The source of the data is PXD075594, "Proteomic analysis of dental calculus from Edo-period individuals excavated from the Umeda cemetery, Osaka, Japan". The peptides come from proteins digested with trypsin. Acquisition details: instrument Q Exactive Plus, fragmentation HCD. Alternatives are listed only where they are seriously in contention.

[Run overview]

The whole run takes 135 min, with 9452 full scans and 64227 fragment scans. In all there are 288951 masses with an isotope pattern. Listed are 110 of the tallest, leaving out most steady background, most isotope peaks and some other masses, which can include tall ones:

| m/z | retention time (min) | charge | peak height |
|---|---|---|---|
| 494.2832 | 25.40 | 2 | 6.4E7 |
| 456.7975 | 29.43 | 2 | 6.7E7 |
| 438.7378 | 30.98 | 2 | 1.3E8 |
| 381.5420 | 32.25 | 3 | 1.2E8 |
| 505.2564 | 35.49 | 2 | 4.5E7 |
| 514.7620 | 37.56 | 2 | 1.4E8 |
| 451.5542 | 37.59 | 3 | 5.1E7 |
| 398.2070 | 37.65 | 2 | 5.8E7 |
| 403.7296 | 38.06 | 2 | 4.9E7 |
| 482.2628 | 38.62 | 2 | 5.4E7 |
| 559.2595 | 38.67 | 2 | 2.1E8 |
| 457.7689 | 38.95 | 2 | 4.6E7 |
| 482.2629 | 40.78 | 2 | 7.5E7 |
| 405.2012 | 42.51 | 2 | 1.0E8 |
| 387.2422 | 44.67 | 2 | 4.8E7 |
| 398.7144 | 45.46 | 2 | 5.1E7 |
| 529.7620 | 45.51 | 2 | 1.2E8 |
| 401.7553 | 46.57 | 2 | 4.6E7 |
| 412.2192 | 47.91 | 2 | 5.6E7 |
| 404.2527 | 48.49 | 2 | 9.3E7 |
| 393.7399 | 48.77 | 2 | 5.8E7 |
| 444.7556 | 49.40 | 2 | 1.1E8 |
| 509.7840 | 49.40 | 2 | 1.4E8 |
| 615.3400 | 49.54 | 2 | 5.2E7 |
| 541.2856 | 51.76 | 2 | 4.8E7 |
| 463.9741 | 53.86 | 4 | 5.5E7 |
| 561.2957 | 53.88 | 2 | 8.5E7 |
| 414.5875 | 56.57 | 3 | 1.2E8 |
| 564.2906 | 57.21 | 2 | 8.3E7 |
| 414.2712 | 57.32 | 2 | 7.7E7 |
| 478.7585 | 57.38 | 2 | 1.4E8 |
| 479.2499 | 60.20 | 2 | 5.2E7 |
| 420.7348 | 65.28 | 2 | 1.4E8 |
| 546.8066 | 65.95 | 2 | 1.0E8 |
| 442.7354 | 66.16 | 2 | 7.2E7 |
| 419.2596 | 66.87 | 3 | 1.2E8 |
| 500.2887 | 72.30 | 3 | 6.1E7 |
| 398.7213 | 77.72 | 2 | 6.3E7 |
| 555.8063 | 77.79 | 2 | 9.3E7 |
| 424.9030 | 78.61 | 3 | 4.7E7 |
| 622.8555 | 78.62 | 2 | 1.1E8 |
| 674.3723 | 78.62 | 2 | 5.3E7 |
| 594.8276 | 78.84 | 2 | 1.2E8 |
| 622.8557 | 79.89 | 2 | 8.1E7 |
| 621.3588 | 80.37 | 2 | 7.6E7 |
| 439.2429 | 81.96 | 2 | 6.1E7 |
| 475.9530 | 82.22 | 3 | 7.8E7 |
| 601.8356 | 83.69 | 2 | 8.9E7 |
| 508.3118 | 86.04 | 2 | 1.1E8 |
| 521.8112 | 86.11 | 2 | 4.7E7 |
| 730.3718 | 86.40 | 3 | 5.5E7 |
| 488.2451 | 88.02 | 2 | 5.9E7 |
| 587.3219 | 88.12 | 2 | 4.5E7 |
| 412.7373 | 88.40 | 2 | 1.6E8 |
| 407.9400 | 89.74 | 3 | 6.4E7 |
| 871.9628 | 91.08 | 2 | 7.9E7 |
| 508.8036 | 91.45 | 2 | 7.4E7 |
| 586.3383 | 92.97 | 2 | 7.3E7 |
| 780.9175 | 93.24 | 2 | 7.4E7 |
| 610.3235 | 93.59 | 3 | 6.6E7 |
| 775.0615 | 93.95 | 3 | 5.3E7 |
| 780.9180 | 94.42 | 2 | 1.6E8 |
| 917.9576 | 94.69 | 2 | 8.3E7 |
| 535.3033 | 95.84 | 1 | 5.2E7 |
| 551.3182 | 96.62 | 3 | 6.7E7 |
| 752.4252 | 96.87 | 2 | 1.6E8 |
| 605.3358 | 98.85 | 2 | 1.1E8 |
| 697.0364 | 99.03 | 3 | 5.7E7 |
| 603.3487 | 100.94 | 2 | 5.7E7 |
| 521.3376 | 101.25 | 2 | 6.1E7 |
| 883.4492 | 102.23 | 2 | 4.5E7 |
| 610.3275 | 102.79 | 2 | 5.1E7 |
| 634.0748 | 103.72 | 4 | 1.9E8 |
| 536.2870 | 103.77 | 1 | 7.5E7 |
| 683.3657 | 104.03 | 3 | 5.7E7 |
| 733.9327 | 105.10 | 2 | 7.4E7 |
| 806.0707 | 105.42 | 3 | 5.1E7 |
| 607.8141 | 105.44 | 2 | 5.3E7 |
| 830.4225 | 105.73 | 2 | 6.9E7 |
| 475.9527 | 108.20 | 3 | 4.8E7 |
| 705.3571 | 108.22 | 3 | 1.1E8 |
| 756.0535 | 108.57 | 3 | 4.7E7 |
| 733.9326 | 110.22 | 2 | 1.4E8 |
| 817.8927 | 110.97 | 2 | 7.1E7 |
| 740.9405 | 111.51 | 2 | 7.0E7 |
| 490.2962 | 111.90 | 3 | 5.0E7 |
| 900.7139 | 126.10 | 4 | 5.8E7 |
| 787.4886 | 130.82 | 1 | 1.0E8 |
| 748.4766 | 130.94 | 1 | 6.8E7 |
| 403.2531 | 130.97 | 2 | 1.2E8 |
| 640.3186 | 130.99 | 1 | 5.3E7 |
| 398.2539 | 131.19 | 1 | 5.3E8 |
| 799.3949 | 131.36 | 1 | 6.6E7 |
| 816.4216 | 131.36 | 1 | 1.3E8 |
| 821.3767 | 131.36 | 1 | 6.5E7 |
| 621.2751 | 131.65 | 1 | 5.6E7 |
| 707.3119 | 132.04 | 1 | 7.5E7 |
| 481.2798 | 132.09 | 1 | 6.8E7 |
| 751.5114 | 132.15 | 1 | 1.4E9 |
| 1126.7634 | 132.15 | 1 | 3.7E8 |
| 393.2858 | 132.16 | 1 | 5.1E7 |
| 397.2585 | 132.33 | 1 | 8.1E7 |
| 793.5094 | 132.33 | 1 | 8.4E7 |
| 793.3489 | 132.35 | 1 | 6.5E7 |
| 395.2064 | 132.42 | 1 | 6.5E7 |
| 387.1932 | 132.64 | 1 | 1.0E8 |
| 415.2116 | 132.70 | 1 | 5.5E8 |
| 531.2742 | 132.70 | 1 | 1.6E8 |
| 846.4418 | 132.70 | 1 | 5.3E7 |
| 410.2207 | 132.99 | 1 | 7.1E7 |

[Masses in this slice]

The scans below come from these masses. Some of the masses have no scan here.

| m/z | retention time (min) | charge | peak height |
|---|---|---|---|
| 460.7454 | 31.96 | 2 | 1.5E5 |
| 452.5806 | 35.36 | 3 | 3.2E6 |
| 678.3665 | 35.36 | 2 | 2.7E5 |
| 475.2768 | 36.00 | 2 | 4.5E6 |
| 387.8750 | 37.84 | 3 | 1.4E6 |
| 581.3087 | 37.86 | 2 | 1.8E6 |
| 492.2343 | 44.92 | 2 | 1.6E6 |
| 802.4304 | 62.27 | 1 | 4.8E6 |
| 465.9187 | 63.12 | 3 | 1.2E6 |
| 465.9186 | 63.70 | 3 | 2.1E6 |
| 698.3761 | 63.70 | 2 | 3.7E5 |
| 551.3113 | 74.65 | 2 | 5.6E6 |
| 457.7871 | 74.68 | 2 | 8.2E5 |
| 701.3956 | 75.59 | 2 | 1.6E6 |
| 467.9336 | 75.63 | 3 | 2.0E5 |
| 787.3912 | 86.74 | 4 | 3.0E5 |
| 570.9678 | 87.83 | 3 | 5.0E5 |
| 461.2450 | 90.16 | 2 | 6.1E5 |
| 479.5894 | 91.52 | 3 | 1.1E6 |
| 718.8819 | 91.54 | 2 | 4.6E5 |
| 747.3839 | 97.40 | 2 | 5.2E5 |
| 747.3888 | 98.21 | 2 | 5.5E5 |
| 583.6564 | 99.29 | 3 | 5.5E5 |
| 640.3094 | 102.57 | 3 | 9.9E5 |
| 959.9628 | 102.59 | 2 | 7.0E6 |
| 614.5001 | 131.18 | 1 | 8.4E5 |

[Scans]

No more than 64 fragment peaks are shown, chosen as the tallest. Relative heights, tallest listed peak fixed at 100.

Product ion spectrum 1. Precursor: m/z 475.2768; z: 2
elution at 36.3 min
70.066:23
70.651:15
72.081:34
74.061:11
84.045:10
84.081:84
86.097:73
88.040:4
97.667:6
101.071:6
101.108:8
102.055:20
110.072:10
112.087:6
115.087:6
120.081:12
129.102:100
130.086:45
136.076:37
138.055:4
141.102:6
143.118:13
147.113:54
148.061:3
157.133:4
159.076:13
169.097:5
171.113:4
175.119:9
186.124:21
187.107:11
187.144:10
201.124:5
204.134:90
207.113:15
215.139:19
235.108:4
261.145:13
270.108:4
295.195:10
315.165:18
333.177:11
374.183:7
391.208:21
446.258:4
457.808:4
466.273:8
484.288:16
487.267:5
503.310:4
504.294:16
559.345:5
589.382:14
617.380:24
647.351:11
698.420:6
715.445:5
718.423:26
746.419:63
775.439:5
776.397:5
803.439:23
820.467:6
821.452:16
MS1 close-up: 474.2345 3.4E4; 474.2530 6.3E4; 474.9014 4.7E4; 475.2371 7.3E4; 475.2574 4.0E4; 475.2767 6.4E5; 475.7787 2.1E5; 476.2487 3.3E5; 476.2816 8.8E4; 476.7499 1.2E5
Annotated peaks: 147.113 [y1]; 204.134 [y2]; 333.177 [y3]; 446.258 [y4]; 559.345 [y5]; 715.445 [y6]; 235.108 [b2]; 391.208 [b3]; 504.294 [b4]; 617.380 [b5]; 746.419 [b6]; 803.439 [b7]; 129.102 [y1-H2O]; 130.086 [y1-NH3]; 186.124 [y2-H2O]; 187.107 [y2-NH3]; 315.165 [y3-H2O]; 698.420 [y6-NH3]; 374.183 [b3-NH3]; 487.267 [b4-NH3]; 207.113 [a2]; 589.382 [a5]; 718.423 [a6]; 466.273 [precursor-H2O^2+]; 84.045 [E-H2O immonium]; 84.081 [K-NH3 immonium]; 86.097 [L/I immonium]; 101.108 [K immonium]; 102.055 [E immonium]; 112.087 [R-NH3 immonium]; 136.076 [Y immonium]
Best match: AYRIIEGK (confidence 0.99)

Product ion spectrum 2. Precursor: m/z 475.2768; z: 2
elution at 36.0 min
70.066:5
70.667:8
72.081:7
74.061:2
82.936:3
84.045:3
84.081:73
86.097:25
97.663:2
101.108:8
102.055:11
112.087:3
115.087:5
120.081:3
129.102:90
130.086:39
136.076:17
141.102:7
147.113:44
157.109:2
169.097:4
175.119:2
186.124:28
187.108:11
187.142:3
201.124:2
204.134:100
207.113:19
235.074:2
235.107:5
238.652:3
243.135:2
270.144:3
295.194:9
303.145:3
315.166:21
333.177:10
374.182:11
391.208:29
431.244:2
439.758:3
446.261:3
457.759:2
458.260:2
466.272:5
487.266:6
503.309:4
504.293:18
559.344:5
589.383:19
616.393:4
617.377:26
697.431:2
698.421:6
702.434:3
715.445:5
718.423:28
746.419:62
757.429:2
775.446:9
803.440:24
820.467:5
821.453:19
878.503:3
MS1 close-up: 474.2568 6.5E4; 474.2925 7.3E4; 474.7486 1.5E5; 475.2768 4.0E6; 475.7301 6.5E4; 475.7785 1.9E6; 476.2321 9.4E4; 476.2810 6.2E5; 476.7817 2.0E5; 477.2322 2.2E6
The same precursor as scan 1 and at about the same time. Shared peaks include scan 1's b6, b7, y1, y2, y3, y4, y5 and y6.
Annotated peaks: 147.113 [y1]; 204.134 [y2]; 333.177 [y3]; 446.261 [y4]; 559.344 [y5]; 715.445 [y6]; 878.503 [y7]; 439.758 [y7^2+]; 235.107 [b2]; 391.208 [b3]; 504.293 [b4]; 617.377 [b5]; 746.419 [b6]; 803.440 [b7]; 129.102 [y1-H2O]; 130.086 [y1-NH3]; 186.124 [y2-H2O]; 187.108 [y2-NH3]; 315.166 [y3-H2O]; 697.431 [y6-H2O]; 698.421 [y6-NH3]; 431.244 [y7-NH3^2+]; 374.182 [b3-NH3]; 487.266 [b4-NH3]; 207.113 [a2]; 589.383 [a5]; 718.423 [a6]; 775.446 [a7]; 466.272 [precursor-H2O^2+]; 243.135 [int(IE)]; 84.045 [E-H2O immonium]; 84.081 [K-NH3 immonium]; 86.097 [L/I immonium]; 101.108 [K immonium]; 102.055 [E immonium]; 112.087 [R-NH3 immonium]; 136.076 [Y immonium]
Best match: AYRIIEGK (confidence 0.99)

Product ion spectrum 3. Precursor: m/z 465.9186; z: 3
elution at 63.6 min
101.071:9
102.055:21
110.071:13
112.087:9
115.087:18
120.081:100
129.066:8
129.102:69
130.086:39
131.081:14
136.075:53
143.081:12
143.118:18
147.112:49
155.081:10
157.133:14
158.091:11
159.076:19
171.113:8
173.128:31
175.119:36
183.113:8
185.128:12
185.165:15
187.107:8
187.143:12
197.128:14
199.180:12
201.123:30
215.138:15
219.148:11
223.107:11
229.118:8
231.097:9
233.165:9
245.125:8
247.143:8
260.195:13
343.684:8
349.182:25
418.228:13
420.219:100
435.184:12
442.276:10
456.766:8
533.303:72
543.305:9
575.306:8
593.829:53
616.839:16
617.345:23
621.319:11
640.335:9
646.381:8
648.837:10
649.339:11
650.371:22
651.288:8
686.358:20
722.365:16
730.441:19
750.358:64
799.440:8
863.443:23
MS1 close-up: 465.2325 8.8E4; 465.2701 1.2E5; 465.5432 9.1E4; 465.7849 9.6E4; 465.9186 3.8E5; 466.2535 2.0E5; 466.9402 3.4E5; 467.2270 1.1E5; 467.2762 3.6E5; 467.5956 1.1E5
Annotated peaks: 175.119 [y1]; 349.182 [y3]; 420.219 [y4]; 533.303 [y5]; 646.381 [y6]; 575.306 [y10^2+]; 648.837 [y11^2+]; 247.143 [b2]; 621.319 [b5]; 750.358 [b6]; 863.443 [b7]; 158.091 [y1-NH3]; 245.125 [y2-NH3]; 543.305 [y10-CH4SO^2+]; 616.839 [y11-CH4SO^2+]; 686.358 [b6-CH4SO]; 799.440 [b7-CH4SO]; 219.148 [a2]; 722.365 [a6]; 102.055 [E immonium]; 112.087 [R-NH3 immonium]; 120.081 [F immonium]; 617.345 [y11-CH4SO^2+ iso1]; 649.339 [y11^2+ iso1]
Best match: VFRAM(ox)ELIASSR (confidence 0.99)

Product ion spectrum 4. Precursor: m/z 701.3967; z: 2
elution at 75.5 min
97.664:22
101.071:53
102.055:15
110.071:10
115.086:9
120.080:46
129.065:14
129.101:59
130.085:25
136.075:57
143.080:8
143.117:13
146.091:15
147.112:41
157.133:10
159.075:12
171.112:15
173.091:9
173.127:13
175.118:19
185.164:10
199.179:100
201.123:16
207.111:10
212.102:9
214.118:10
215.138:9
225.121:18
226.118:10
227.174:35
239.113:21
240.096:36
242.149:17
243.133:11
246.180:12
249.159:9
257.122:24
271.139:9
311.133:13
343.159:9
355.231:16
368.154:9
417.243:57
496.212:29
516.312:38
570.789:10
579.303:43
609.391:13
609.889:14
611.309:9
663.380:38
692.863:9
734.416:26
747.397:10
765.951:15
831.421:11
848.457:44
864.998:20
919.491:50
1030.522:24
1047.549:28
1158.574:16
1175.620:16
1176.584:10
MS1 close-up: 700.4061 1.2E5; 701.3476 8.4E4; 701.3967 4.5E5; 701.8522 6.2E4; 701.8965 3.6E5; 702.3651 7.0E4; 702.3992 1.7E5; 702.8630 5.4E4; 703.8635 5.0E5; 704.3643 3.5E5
Annotated peaks: 147.112 [y1]; 246.180 [y2]; 417.243 [y4]; 516.312 [y5]; 663.380 [y6]; 734.416 [y7]; 848.457 [y8]; 919.491 [y9]; 1047.549 [y10]; 1175.620 [y11]; 227.174 [b2]; 355.231 [b3]; 129.101 [y1-H2O]; 130.085 [y1-NH3]; 831.421 [y8-NH3]; 1030.522 [y10-NH3]; 1158.574 [y11-NH3]; 199.179 [a2]; 214.118 [int(NV)]; 242.149 [int(IQ)]; 257.122 [int(QQ)]; 271.139 [int(VGN)]; 101.071 [Q immonium]; 120.080 [F immonium]
Best match: LIQQANAFVGNVK (confidence 0.99)

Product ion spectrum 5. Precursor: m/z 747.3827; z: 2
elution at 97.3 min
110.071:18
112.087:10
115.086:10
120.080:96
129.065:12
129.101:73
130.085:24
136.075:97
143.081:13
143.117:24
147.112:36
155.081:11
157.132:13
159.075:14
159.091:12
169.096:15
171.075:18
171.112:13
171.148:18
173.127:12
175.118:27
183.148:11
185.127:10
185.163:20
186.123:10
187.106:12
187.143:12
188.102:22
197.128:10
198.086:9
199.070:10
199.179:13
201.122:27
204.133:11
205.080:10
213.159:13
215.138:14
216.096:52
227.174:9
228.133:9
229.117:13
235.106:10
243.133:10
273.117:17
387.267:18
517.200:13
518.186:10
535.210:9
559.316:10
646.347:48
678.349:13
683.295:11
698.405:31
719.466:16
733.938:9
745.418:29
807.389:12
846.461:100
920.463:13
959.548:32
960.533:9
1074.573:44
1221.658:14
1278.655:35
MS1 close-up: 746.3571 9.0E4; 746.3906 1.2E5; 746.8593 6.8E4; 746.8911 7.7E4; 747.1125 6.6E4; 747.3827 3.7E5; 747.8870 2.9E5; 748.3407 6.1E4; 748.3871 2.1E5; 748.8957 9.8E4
Annotated peaks: 175.118 [y1]; 387.267 [y3]; 559.316 [y5]; 646.347 [y6]; 745.418 [y7]; 846.461 [y8]; 959.548 [y9]; 1074.573 [y10]; 1221.658 [y11]; 1278.655 [y12]; 216.096 [b2]; 273.117 [b3]; 535.210 [b5]; 198.086 [b2-H2O]; 199.070 [b2-NH3]; 517.200 [b5-H2O]; 518.186 [b5-NH3]; 188.102 [a2]; 159.075 [int(TG)]; 169.096 [int(VS-H2O)]; 173.127 [int(TV-CO)]; 185.163 [int(IV-CO)]; 187.106 [int(VS)]; 187.143 [int(IT-CO)]; 197.128 [int(IT-H2O)]; 201.122 [int(TV)]; 213.159 [int(IV)]; 215.138 [int(IT)]; 229.117 [int(DI)]; 112.087 [R-NH3 immonium]; 120.080 [F immonium]
Best match: NTGFDITVSGDIVR (confidence 0.99)

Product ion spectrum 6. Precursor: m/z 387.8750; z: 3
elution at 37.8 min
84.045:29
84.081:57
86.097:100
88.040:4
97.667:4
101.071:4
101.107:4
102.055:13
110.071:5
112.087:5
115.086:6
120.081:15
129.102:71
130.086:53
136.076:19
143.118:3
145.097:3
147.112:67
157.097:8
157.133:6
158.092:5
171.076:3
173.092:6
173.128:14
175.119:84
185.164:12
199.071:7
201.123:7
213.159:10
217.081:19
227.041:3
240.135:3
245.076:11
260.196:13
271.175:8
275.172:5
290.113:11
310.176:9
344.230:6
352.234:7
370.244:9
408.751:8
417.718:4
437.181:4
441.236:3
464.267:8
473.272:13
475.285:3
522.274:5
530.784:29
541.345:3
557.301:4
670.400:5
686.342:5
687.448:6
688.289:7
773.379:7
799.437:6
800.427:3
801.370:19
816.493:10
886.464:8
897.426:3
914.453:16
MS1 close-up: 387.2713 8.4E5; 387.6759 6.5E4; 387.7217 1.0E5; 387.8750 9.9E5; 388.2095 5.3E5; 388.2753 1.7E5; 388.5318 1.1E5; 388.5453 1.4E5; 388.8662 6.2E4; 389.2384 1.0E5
Annotated peaks: 147.112 [y1]; 260.196 [y2]; 687.448 [y6]; 344.230 [y6^2+]; 816.493 [y7]; 408.751 [y7^2+]; 473.272 [y8^2+]; 530.784 [y9^2+]; 217.081 [b2]; 129.102 [y1-H2O]; 130.086 [y1-NH3]; 464.267 [y8-H2O^2+]; 522.274 [y9-NH3^2+]; 199.071 [b2-H2O]; 84.045 [E-H2O immonium]; 84.081 [K-NH3 immonium]; 86.097 [L/I immonium]; 88.040 [D immonium]; 101.107 [K immonium]; 102.055 [E immonium]; 112.087 [R-NH3 immonium]
Best match: TDEEARSLLK (confidence 0.99)

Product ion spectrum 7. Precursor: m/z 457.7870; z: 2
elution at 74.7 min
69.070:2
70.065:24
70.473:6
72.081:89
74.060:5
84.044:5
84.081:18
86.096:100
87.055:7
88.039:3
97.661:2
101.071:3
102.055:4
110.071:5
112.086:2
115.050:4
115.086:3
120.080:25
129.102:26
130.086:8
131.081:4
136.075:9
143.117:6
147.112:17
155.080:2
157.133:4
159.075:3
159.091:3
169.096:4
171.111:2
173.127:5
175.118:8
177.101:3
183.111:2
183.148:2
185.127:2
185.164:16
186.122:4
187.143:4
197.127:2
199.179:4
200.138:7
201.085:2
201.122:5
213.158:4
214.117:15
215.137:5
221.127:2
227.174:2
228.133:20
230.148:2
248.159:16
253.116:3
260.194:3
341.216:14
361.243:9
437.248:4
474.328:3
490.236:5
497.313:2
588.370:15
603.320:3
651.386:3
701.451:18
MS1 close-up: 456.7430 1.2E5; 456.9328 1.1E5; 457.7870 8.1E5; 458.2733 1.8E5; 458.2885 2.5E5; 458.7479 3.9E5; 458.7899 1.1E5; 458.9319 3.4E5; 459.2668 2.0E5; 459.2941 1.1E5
Annotated peaks: 147.112 [y1]; 248.159 [y2]; 361.243 [y3]; 474.328 [y4]; 588.370 [y5]; 701.451 [y6]; 214.117 [b2]; 129.102 [y1-H2O]; 130.086 [y1-NH3]; 230.148 [y2-H2O]; 87.055 [a1]; 186.122 [a2]; 185.164 [int(VL-CO)]; 187.143 [int(IT-CO)]; 197.127 [int(IT-H2O)]; 199.179 [int(II-CO)]; 200.138 [int(LN-CO)]; 213.158 [int(VL)]; 215.137 [int(IT)]; 227.174 [int(II)]; 228.133 [int(LN)]; 341.216 [int(LNI)]; 72.081 [V immonium]; 74.060 [T immonium]; 84.081 [K-NH3 immonium]; 86.096 [L/I immonium]
Best match: NVLNIITK (confidence 0.99)

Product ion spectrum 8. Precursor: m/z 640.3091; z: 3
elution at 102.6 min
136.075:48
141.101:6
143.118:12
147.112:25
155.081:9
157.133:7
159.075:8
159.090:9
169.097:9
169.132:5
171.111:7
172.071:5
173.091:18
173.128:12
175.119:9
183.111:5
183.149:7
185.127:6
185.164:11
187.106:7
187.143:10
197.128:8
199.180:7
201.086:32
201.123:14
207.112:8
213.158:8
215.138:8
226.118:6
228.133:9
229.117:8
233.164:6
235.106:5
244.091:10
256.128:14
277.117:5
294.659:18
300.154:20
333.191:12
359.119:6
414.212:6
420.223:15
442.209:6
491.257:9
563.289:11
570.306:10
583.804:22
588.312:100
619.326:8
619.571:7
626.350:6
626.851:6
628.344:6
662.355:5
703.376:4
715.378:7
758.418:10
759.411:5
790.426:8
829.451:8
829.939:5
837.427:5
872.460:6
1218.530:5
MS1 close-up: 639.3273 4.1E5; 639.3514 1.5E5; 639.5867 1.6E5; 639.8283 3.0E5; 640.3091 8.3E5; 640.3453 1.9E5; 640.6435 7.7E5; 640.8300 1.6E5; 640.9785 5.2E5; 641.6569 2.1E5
Annotated peaks: 147.112 [y1]; 333.191 [y2]; 420.223 [y3]; 491.257 [y4]; 588.312 [y5]; 294.659 [y5^2+]; 758.418 [y7]; 872.460 [y8]; 201.086 [b2]; 300.154 [b3]; 1218.530 [b11]; 570.306 [y5-H2O]; 173.091 [a2]; 141.101 [int(PA-CO)]; 143.118 [int(GI-CO)]; 159.075 [int(AS)]; 169.097 [int(PA)]; 171.111 [int(GI)]; 172.071 [int(NG)]; 185.164 [int(VL-CO)]; 201.123 [int(EV-CO)]; 213.158 [int(VL)]; 228.133 [int(LN)]; 229.117 [int(EV)]; 244.091 [int(NE)]; 256.128 [int(PAS)]; 277.117 [int(FE)]; 359.119 [int(NED)]; 442.209 [int(PASW)]; 159.090 [W immonium]
Best match: AEVLNEDFENGIPASWK (confidence 0.99)

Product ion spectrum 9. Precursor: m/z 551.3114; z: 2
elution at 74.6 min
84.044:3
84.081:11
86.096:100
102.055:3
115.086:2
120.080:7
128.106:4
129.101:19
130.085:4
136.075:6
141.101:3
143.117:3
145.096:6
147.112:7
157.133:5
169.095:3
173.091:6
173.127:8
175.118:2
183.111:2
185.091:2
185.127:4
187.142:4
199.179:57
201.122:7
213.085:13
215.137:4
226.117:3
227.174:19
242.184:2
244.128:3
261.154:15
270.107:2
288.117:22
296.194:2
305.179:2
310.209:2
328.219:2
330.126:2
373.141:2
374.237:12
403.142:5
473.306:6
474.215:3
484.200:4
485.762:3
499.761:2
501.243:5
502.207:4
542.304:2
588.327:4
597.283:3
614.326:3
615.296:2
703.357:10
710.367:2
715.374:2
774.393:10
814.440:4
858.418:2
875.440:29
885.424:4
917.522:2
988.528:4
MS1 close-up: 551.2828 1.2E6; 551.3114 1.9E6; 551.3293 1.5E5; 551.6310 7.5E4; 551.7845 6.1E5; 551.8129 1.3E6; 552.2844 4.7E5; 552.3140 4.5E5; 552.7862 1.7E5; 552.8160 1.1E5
Annotated peaks: 147.112 [y1]; 261.154 [y2]; 374.237 [y3]; 473.306 [y4]; 588.327 [y5]; 703.357 [y6]; 774.393 [y7]; 875.440 [y8]; 988.528 [y9]; 227.174 [b2]; 328.219 [b3]; 129.101 [y1-H2O]; 130.085 [y1-NH3]; 244.128 [y2-NH3]; 858.418 [y8-NH3]; 485.762 [y9-H2O^2+]; 310.209 [b3-H2O]; 710.367 [b7-H2O]; 199.179 [a2]; 542.304 [precursor-H2O^2+]; 145.096 [int(TA-CO)]; 173.091 [int(TA)]; 187.142 [int(LT-CO)]; 215.137 [int(LT)]; 270.107 [int(TAD-H2O)]; 288.117 [int(TAD)]; 330.126 [int(DDV)]; 403.142 [int(TADD)]; 84.081 [K-NH3 immonium]; 86.096 [L/I immonium]
Best match: LLTADDVLNK (confidence 0.99)

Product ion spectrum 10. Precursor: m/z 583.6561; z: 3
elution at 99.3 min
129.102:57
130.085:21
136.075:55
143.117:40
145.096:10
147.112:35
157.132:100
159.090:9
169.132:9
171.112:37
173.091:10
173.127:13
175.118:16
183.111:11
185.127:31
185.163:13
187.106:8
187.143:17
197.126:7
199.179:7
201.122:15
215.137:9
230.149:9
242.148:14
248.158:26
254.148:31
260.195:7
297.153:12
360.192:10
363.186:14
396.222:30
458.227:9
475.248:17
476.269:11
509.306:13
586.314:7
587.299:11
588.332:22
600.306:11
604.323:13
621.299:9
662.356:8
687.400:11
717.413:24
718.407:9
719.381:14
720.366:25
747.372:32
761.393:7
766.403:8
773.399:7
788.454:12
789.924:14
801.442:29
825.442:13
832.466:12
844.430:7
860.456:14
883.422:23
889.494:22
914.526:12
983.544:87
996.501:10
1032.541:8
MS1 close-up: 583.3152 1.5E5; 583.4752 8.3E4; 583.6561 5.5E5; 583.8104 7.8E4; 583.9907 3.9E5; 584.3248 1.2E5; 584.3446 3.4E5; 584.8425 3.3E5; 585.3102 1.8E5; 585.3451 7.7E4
Annotated peaks: 147.112 [y1]; 248.158 [y2]; 363.186 [y3]; 476.269 [y4]; 604.323 [y5]; 717.413 [y6]; 788.454 [y7]; 889.494 [y8]; 789.924 [y14^2+]; 825.442 [y15^2+]; 171.112 [b2]; 600.306 [b6]; 747.372 [b7]; 860.456 [b8]; 1032.541 [b10]; 129.102 [y1-H2O]; 130.085 [y1-NH3]; 230.149 [y2-H2O]; 173.091 [y3-H2O^2+]; 586.314 [y5-H2O]; 587.299 [y5-NH3]; 143.117 [a2]; 719.381 [a7]; 832.466 [a8]
Best match: VAGTRDFITALQLDTK (confidence 0.99)

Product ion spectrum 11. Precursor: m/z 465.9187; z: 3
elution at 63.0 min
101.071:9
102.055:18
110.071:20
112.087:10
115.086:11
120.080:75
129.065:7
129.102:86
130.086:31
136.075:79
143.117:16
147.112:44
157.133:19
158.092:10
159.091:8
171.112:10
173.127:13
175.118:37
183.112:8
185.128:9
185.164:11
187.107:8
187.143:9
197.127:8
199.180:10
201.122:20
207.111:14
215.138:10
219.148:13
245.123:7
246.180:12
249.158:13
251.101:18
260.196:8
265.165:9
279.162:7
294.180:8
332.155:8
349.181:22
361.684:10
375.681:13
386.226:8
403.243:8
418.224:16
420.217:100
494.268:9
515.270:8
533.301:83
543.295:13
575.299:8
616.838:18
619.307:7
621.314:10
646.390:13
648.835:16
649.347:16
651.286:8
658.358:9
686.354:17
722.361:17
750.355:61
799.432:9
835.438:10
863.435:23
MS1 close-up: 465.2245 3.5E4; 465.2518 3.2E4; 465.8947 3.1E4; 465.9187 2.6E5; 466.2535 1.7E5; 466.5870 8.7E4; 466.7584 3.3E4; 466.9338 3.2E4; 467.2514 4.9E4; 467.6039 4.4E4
Same precursor as scan 3. The peaks in common include scan 3's b7, y1, y3, y4, y5, y6, y10^2+ and y11^2+.
Annotated peaks: 175.118 [y1]; 349.181 [y3]; 420.217 [y4]; 533.301 [y5]; 646.390 [y6]; 575.299 [y10^2+]; 648.835 [y11^2+]; 403.243 [b3]; 621.314 [b5]; 750.355 [b6]; 375.681 [b6^2+]; 863.435 [b7]; 158.092 [y1-NH3]; 245.123 [y2-NH3]; 332.155 [y3-NH3]; 616.838 [y11-CH4SO^2+]; 686.354 [b6-CH4SO]; 219.148 [a2]; 722.361 [a6]; 835.438 [a7]; 157.133 [int(IA-CO)]; 185.128 [int(IA)]; 102.055 [E immonium]; 112.087 [R-NH3 immonium]; 120.080 [F immonium]
Best match: VFRAM(ox)ELIASSR (confidence 0.99)

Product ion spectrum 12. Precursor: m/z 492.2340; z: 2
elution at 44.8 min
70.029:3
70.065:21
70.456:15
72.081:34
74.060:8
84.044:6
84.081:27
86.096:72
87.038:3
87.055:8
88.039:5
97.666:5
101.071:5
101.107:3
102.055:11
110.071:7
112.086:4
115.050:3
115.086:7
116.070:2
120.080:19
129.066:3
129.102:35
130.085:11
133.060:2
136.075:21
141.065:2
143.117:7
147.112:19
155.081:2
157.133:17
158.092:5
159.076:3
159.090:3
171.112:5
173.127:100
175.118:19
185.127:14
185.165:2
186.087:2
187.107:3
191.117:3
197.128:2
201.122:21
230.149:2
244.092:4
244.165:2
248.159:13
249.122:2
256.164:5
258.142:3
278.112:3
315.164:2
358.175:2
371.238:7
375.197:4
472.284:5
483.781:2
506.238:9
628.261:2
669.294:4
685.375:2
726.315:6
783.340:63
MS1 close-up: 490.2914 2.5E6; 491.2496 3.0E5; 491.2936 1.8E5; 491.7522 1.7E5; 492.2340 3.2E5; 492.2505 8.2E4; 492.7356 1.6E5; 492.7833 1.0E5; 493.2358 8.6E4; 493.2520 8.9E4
Annotated peaks: 175.118 [y1]; 375.197 [y3]; 506.238 [y4]; 669.294 [y5]; 726.315 [y6]; 783.340 [y7]; 201.122 [b2]; 258.142 [b3]; 315.164 [b4]; 158.092 [y1-NH3]; 358.175 [y3-NH3]; 173.127 [a2]; 230.149 [a3]; 87.055 [int(GG-CO)]; 115.050 [int(GG)]; 143.117 [int(LG-CO)]; 171.112 [int(LG)]; 278.112 [int(GGY)]; 84.044 [E-H2O immonium]; 86.096 [L/I immonium]; 102.055 [E immonium]; 112.086 [R-NH3 immonium]; 136.075 [Y immonium]
Best match: SLGGYMAER (confidence 0.99)

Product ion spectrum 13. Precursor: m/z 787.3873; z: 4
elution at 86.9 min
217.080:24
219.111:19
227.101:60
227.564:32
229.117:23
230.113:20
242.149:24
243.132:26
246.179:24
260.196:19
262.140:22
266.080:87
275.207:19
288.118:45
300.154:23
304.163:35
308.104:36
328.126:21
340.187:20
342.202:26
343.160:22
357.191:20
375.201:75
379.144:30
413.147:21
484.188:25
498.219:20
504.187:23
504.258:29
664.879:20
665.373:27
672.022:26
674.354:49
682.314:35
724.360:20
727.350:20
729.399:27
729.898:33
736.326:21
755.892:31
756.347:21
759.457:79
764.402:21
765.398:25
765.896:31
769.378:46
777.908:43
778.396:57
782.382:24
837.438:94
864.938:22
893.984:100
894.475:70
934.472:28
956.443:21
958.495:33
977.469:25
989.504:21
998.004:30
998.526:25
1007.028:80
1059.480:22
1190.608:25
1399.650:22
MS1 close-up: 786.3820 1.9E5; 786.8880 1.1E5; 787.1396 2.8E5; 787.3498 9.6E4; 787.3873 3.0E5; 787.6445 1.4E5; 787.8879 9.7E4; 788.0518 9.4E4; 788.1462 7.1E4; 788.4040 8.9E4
Annotated peaks: 275.207 [y2]; 664.879 [y12^2+]; 729.399 [y13^2+]; 837.438 [y15^2+]; 893.984 [y16^2+]; 958.495 [y17^2+]; 1007.028 [y18^2+]; 288.118 [b3]; 777.908 [y14-H2O^2+]; 778.396 [y14-NH3^2+]; 498.219 [b5-H2O]; 230.113 [int(GTA)]; 340.187 [int(PEI)]; 342.202 [int(LDI)]; 729.898 [y13^2+ iso1]
Best match: SAELDIM(ox)QN(deam)NPEITDETGTAPRIDELKK at M+1 (confidence 0.35) or SAELDIM(ox)QNN(deam)PEITDETGTAPRIDELKK at M+1 (confidence 0.35) or SAELDIM(ox)Q(deam)NNPEITDETGTAPRIDELKK at M+1 (confidence 0.10) or SAELDIM(ox)QNNPEITDETGTAPRIDELKK at M+2 (confidence 0.10)
Either deamidation, or the instrument picked a heavier isotope.

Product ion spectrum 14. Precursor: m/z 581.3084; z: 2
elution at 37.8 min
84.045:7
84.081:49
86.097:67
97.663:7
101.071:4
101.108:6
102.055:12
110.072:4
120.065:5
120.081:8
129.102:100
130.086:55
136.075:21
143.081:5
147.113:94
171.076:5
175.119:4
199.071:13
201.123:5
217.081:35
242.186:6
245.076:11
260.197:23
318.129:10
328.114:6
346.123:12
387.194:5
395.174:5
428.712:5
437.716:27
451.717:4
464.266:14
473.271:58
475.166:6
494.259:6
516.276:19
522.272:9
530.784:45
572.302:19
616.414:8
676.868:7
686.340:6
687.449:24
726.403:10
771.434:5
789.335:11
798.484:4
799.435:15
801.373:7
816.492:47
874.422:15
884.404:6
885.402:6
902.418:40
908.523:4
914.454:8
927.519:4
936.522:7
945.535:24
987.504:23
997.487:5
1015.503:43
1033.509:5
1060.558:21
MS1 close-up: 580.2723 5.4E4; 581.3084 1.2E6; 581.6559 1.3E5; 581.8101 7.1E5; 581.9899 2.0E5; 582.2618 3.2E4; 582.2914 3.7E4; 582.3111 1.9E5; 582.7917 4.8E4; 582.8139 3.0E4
The same neutral mass as scan 6, at another charge and at about the same time. Recurring here: that scan's b2, y1, y2, y6, y7, y8^2+ and y9^2+.
Annotated peaks: 147.113 [y1]; 260.197 [y2]; 616.414 [y5]; 687.449 [y6]; 816.492 [y7]; 945.535 [y8]; 473.271 [y8^2+]; 1060.558 [y9]; 530.784 [y9^2+]; 217.081 [b2]; 346.123 [b3]; 475.166 [b4]; 789.335 [b7]; 395.174 [b7^2+]; 902.418 [b8]; 451.717 [b8^2+]; 1015.503 [b9]; 129.102 [y1-H2O]; 130.086 [y1-NH3]; 242.186 [y2-H2O]; 798.484 [y7-H2O]; 927.519 [y8-H2O]; 464.266 [y8-H2O^2+]; 522.272 [y9-NH3^2+]; 199.071 [b2-H2O]; 328.114 [b3-H2O]; 884.404 [b8-H2O]; 997.487 [b9-H2O]; 318.129 [a3]; 874.422 [a8]; 987.504 [a9]; 572.302 [precursor-H2O^2+]; 201.123 [int(SL)]; 245.076 [int(DE)]; 84.045 [E-H2O immonium]; 84.081 [K-NH3 immonium]; 86.097 [L/I immonium]; 101.108 [K immonium]; 102.055 [E immonium]; 885.402 [b8-H2O iso1]
Best match: TDEEARSLLK (confidence 0.99)

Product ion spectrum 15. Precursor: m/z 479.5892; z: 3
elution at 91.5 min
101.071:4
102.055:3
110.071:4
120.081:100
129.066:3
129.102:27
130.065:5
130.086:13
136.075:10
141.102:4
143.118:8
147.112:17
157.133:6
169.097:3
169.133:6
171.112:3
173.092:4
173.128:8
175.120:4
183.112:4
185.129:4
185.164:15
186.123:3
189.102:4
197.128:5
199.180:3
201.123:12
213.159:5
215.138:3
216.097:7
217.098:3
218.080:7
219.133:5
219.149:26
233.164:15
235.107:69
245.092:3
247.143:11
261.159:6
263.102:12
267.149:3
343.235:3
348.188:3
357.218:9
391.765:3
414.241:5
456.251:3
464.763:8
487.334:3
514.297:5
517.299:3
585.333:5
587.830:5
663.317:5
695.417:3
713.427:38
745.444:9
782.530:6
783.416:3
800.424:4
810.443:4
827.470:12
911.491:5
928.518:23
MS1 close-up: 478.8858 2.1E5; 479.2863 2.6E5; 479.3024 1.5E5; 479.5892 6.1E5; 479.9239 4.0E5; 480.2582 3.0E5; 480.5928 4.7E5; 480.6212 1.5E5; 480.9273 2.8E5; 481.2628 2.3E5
Annotated peaks: 147.112 [y1]; 487.334 [y4]; 713.427 [y6]; 357.218 [y6^2+]; 827.470 [y7]; 414.241 [y7^2+]; 928.518 [y8]; 464.763 [y8^2+]; 514.297 [y9^2+]; 587.830 [y10^2+]; 263.102 [b2]; 129.102 [y1-H2O]; 130.086 [y1-NH3]; 201.123 [y2-NH3]; 695.417 [y6-H2O]; 810.443 [y7-NH3]; 911.491 [y8-NH3]; 456.251 [y8-NH3^2+]; 245.092 [b2-H2O]; 235.107 [a2]; 157.133 [int(LA-CO)]; 185.129 [int(LA)]; 216.097 [int(TN)]; 219.149 [int(FV-CO)]; 247.143 [int(FV)]; 102.055 [E immonium]; 120.081 [F immonium]
Best match: DFFVTNPERLAK (confidence 0.99)

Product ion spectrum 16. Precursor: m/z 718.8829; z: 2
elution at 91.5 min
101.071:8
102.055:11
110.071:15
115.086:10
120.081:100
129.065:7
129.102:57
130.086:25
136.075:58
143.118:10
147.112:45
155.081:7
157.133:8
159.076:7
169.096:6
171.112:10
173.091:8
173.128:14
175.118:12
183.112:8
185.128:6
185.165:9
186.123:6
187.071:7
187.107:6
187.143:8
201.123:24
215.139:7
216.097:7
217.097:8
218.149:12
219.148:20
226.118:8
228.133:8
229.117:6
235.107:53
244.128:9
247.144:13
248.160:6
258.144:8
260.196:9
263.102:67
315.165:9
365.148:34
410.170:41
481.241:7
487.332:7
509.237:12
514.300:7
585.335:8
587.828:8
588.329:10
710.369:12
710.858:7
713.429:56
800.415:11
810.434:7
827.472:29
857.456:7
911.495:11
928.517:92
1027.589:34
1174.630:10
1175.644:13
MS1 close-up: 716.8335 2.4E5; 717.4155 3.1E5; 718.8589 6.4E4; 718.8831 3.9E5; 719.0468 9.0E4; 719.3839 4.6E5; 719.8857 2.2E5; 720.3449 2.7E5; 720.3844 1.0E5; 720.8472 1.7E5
The same neutral mass as scan 15, in a different charge state and at about the same time. Shared peaks include scan 15's b2, y1, y4, y6, y7, y8, y9^2+ and y10^2+.
Annotated peaks: 147.112 [y1]; 218.149 [y2]; 487.332 [y4]; 713.429 [y6]; 827.472 [y7]; 928.517 [y8]; 1027.589 [y9]; 514.300 [y9^2+]; 587.828 [y10^2+]; 263.102 [b2]; 410.170 [b3]; 509.237 [b4]; 129.102 [y1-H2O]; 130.086 [y1-NH3]; 201.123 [y2-NH3]; 911.495 [y8-NH3]; 235.107 [a2]; 481.241 [a4]; 710.369 [precursor-NH3^2+]; 157.133 [int(LA-CO)]; 185.128 [int(LA)]; 216.097 [int(TN)]; 219.148 [int(FV-CO)]; 247.144 [int(FV)]; 315.165 [int(VTN)]; 102.055 [E immonium]; 120.081 [F immonium]; 588.329 [y10^2+ iso1]
Best match: DFFVTNPERLAK (confidence 0.99)

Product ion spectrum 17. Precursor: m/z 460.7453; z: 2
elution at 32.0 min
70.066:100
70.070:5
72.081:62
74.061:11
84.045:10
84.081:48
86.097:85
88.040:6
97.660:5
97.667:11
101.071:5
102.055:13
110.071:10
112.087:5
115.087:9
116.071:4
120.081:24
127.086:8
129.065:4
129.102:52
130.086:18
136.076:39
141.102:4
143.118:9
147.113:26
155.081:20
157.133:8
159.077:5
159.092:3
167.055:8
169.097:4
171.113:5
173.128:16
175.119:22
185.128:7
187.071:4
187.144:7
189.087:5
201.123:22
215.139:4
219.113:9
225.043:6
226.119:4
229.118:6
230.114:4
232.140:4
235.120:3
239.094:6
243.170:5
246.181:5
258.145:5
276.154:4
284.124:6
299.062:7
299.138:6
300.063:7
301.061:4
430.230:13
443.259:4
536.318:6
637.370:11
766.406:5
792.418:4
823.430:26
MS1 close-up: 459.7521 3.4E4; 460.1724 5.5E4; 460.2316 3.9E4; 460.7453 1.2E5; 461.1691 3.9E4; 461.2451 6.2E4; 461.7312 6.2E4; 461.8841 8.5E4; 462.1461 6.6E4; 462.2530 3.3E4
Annotated peaks: 175.119 [y1]; 536.318 [y4]; 637.370 [y5]; 766.406 [y6]; 823.430 [y7]; 155.081 [b2]; 284.124 [b3]; 127.086 [a2]; 70.066 [P immonium]; 72.081 [V immonium]; 74.061 [T immonium]; 84.045 [E-H2O immonium]; 102.055 [E immonium]; 112.087 [R-NH3 immonium]; 136.076 [Y immonium]
Best match: PGETVYVR (confidence 0.70)

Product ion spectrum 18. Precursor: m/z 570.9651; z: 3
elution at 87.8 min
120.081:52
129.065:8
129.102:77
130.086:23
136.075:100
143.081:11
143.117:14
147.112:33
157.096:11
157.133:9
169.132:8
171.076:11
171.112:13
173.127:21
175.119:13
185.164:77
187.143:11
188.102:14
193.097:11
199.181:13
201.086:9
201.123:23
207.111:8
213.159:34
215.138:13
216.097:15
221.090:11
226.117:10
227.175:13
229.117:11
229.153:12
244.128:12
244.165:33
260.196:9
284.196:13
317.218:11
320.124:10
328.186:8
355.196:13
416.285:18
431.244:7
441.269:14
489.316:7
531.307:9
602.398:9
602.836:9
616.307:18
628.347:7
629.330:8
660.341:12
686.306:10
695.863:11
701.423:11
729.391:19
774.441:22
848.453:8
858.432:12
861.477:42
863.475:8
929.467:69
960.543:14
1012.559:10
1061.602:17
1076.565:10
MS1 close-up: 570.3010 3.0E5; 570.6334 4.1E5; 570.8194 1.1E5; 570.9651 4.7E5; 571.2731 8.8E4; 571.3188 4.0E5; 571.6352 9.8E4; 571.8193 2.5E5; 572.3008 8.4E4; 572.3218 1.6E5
Annotated peaks: 147.112 [y1]; 489.316 [y4]; 602.398 [y5]; 774.441 [y7]; 861.477 [y8]; 431.244 [y8^2+]; 960.543 [y9]; 1061.602 [y10]; 531.307 [y10^2+]; 216.097 [b2]; 129.102 [y1-H2O]; 130.086 [y1-NH3]; 188.102 [a2]; 226.117 [int(VSG-H2O)]; 244.128 [int(VSG)]; 320.124 [int(GFD)]; 328.186 [int(DIV)]; 120.081 [F immonium]
Best match: NTGFDITVSGDIVRSK at M+2 (confidence 0.75) or N(deam)TGFDITVSGDIVRSK at M+1 (confidence 0.10)
Either deamidation, or the instrument picked a heavier isotope.

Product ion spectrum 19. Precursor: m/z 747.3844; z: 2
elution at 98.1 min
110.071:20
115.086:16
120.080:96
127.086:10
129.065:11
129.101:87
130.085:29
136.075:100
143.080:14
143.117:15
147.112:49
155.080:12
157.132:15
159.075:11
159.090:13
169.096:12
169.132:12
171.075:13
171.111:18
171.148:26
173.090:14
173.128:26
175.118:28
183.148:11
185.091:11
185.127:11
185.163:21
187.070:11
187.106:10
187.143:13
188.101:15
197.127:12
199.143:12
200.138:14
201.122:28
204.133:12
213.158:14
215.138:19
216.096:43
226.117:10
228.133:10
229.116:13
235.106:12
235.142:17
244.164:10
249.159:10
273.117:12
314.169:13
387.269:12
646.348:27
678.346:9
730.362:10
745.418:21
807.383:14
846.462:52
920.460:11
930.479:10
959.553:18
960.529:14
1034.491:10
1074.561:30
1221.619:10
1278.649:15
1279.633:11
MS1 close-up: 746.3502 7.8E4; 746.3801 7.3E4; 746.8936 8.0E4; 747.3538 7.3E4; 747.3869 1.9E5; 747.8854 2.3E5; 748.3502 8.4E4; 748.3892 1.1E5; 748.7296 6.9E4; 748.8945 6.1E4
The same precursor as scan 5. Recurring here: scan 5's y1, y3, y6, y7, y8, y9, y10 and y12.
Annotated peaks: 175.118 [y1]; 387.269 [y3]; 646.348 [y6]; 745.418 [y7]; 846.462 [y8]; 959.553 [y9]; 1074.561 [y10]; 1278.649 [y12]; 216.096 [b2]; 273.117 [b3]; 188.101 [a2]; 120.080 [F immonium]
Best match: NTGFDITVSGDIVR (confidence 0.99)

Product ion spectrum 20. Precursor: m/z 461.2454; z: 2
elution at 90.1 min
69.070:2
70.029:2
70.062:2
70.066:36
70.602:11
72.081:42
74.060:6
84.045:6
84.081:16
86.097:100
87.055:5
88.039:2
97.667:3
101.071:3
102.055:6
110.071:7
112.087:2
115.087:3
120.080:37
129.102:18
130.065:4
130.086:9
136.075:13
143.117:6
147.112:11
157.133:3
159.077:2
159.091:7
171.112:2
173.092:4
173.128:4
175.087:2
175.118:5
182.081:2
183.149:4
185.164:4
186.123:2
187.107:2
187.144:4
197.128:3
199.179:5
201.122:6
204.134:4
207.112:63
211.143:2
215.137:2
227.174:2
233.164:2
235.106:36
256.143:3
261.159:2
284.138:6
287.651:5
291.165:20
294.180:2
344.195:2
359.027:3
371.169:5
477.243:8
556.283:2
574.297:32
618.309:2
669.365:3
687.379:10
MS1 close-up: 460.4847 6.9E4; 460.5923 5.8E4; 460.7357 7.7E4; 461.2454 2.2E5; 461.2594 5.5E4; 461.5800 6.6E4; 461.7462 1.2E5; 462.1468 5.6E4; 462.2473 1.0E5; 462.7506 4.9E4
Annotated peaks: 147.112 [y1]; 204.134 [y2]; 291.165 [y3]; 477.243 [y4]; 574.297 [y5]; 287.651 [y5^2+]; 687.379 [y6]; 344.195 [y6^2+]; 235.106 [b2]; 129.102 [y1-H2O]; 130.086 [y1-NH3]; 186.123 [y2-H2O]; 187.107 [y2-NH3]; 556.283 [y5-H2O]; 669.365 [y6-H2O]; 207.112 [a2]; 183.149 [int(LP-CO)]; 211.143 [int(LP)]; 233.164 [int(FL-CO)]; 256.143 [int(PW-CO)]; 261.159 [int(FL)]; 284.138 [int(PW)]; 371.169 [int(PWS)]; 70.066 [P immonium]; 84.081 [K-NH3 immonium]; 86.097 [L/I immonium]; 120.080 [F immonium]; 159.091 [W immonium]
Best match: SFLPWSGK (confidence 0.95)

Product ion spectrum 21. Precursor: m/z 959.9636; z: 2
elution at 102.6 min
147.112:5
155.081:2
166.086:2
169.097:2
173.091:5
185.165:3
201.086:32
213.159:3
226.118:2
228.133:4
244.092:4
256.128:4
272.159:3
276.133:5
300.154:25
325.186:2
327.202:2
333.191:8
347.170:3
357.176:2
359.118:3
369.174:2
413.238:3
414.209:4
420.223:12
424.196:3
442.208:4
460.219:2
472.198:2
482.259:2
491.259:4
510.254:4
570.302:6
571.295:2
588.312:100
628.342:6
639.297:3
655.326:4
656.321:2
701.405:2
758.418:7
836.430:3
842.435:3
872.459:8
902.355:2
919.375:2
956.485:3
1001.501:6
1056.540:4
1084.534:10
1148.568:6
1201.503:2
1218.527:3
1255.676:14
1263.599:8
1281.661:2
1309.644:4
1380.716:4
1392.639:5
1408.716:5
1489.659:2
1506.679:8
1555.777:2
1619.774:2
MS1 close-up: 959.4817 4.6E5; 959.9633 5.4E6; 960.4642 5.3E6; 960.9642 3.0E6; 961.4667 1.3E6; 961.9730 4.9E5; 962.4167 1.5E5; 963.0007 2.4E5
The same neutral mass as scan 8, at another charge and at about the same time. The peaks in common include scan 8's b11, y1, y2, y3, y4, y5, y7 and y8.
Annotated peaks: 147.112 [y1]; 333.191 [y2]; 420.223 [y3]; 491.259 [y4]; 588.312 [y5]; 758.418 [y7]; 872.459 [y8]; 1001.501 [y9]; 1148.568 [y10]; 1263.599 [y11]; 1392.639 [y12]; 1506.679 [y13]; 1619.774 [y14]; 201.086 [b2]; 300.154 [b3]; 413.238 [b4]; 656.321 [b6]; 1218.527 [b11]; 570.302 [y5-H2O]; 1489.659 [y13-NH3]; 510.254 [b5-NH3]; 639.297 [b6-NH3]; 1201.503 [b11-NH3]; 173.091 [a2]; 272.159 [a3]; 169.097 [int(PA)]; 185.165 [int(VL-CO)]; 213.159 [int(VL)]; 228.133 [int(LN)]; 244.092 [int(NE)]; 256.128 [int(PAS)]; 327.202 [int(VLN)]; 357.176 [int(LNE)]; 359.118 [int(NED)]; 442.208 [int(PASW)]; 472.198 [int(LNED)]
Best match: AEVLNEDFENGIPASWK (confidence 0.99)

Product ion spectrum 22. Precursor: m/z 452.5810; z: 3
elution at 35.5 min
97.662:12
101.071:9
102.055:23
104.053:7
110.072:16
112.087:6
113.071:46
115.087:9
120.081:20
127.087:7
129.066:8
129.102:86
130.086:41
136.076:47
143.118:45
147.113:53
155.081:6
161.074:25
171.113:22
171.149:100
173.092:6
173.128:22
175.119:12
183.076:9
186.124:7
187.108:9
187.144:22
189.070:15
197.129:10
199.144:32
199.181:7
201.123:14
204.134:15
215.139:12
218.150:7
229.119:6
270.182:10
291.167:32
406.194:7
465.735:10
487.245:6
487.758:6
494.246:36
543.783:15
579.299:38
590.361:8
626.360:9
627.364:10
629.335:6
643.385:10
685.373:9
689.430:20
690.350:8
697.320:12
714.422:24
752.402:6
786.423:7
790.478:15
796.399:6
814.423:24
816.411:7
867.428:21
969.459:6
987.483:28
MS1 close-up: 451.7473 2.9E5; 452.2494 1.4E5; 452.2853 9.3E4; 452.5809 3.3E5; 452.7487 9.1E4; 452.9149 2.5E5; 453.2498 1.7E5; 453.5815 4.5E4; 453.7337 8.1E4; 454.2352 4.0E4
Annotated peaks: 147.113 [y1]; 204.134 [y2]; 291.167 [y3]; 406.194 [y4]; 465.735 [y9^2+]; 987.483 [y10]; 494.246 [y10^2+]; 543.783 [y11^2+]; 579.299 [y12^2+]; 199.144 [b2]; 270.182 [b3]; 129.102 [y1-H2O]; 130.086 [y1-NH3]; 186.124 [y2-H2O]; 187.108 [y2-NH3]; 171.149 [a2]; 112.087 [R-NH3 immonium]
Best match: VVAVGPGRVDDSGK (confidence 0.99)

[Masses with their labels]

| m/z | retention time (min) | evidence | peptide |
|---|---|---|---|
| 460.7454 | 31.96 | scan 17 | PGETVYVR (uncertain) |
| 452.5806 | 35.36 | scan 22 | VVAVGPGRVDDSGK |
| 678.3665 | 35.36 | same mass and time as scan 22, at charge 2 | VVAVGPGRVDDSGK |
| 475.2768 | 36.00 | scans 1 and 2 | AYRIIEGK |
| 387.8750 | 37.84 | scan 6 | TDEEARSLLK |
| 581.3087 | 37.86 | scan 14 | TDEEARSLLK |
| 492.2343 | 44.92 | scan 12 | SLGGYMAER |
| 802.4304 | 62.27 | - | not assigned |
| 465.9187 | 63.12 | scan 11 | VFRAM(ox)ELIASSR |
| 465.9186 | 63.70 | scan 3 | VFRAM(ox)ELIASSR |
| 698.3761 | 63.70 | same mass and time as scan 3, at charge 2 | VFRAM(ox)ELIASSR |
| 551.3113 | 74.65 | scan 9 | LLTADDVLNK |
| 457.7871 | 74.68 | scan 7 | NVLNIITK |
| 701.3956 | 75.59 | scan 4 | LIQQANAFVGNVK |
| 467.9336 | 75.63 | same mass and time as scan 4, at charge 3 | LIQQANAFVGNVK |
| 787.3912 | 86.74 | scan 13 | SAELDIM(ox)QN(deam)NPEITDETGTAPRIDELKK at M+1 (uncertain) |
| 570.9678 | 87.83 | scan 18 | NTGFDITVSGDIVRSK at M+2 (uncertain) |
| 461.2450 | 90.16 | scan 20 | SFLPWSGK |
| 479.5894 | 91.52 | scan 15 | DFFVTNPERLAK |
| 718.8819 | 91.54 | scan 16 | DFFVTNPERLAK |
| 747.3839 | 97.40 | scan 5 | NTGFDITVSGDIVR |
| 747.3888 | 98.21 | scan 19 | NTGFDITVSGDIVR |
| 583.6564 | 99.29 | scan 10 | VAGTRDFITALQLDTK |
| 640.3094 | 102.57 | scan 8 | AEVLNEDFENGIPASWK |
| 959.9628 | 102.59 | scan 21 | AEVLNEDFENGIPASWK |
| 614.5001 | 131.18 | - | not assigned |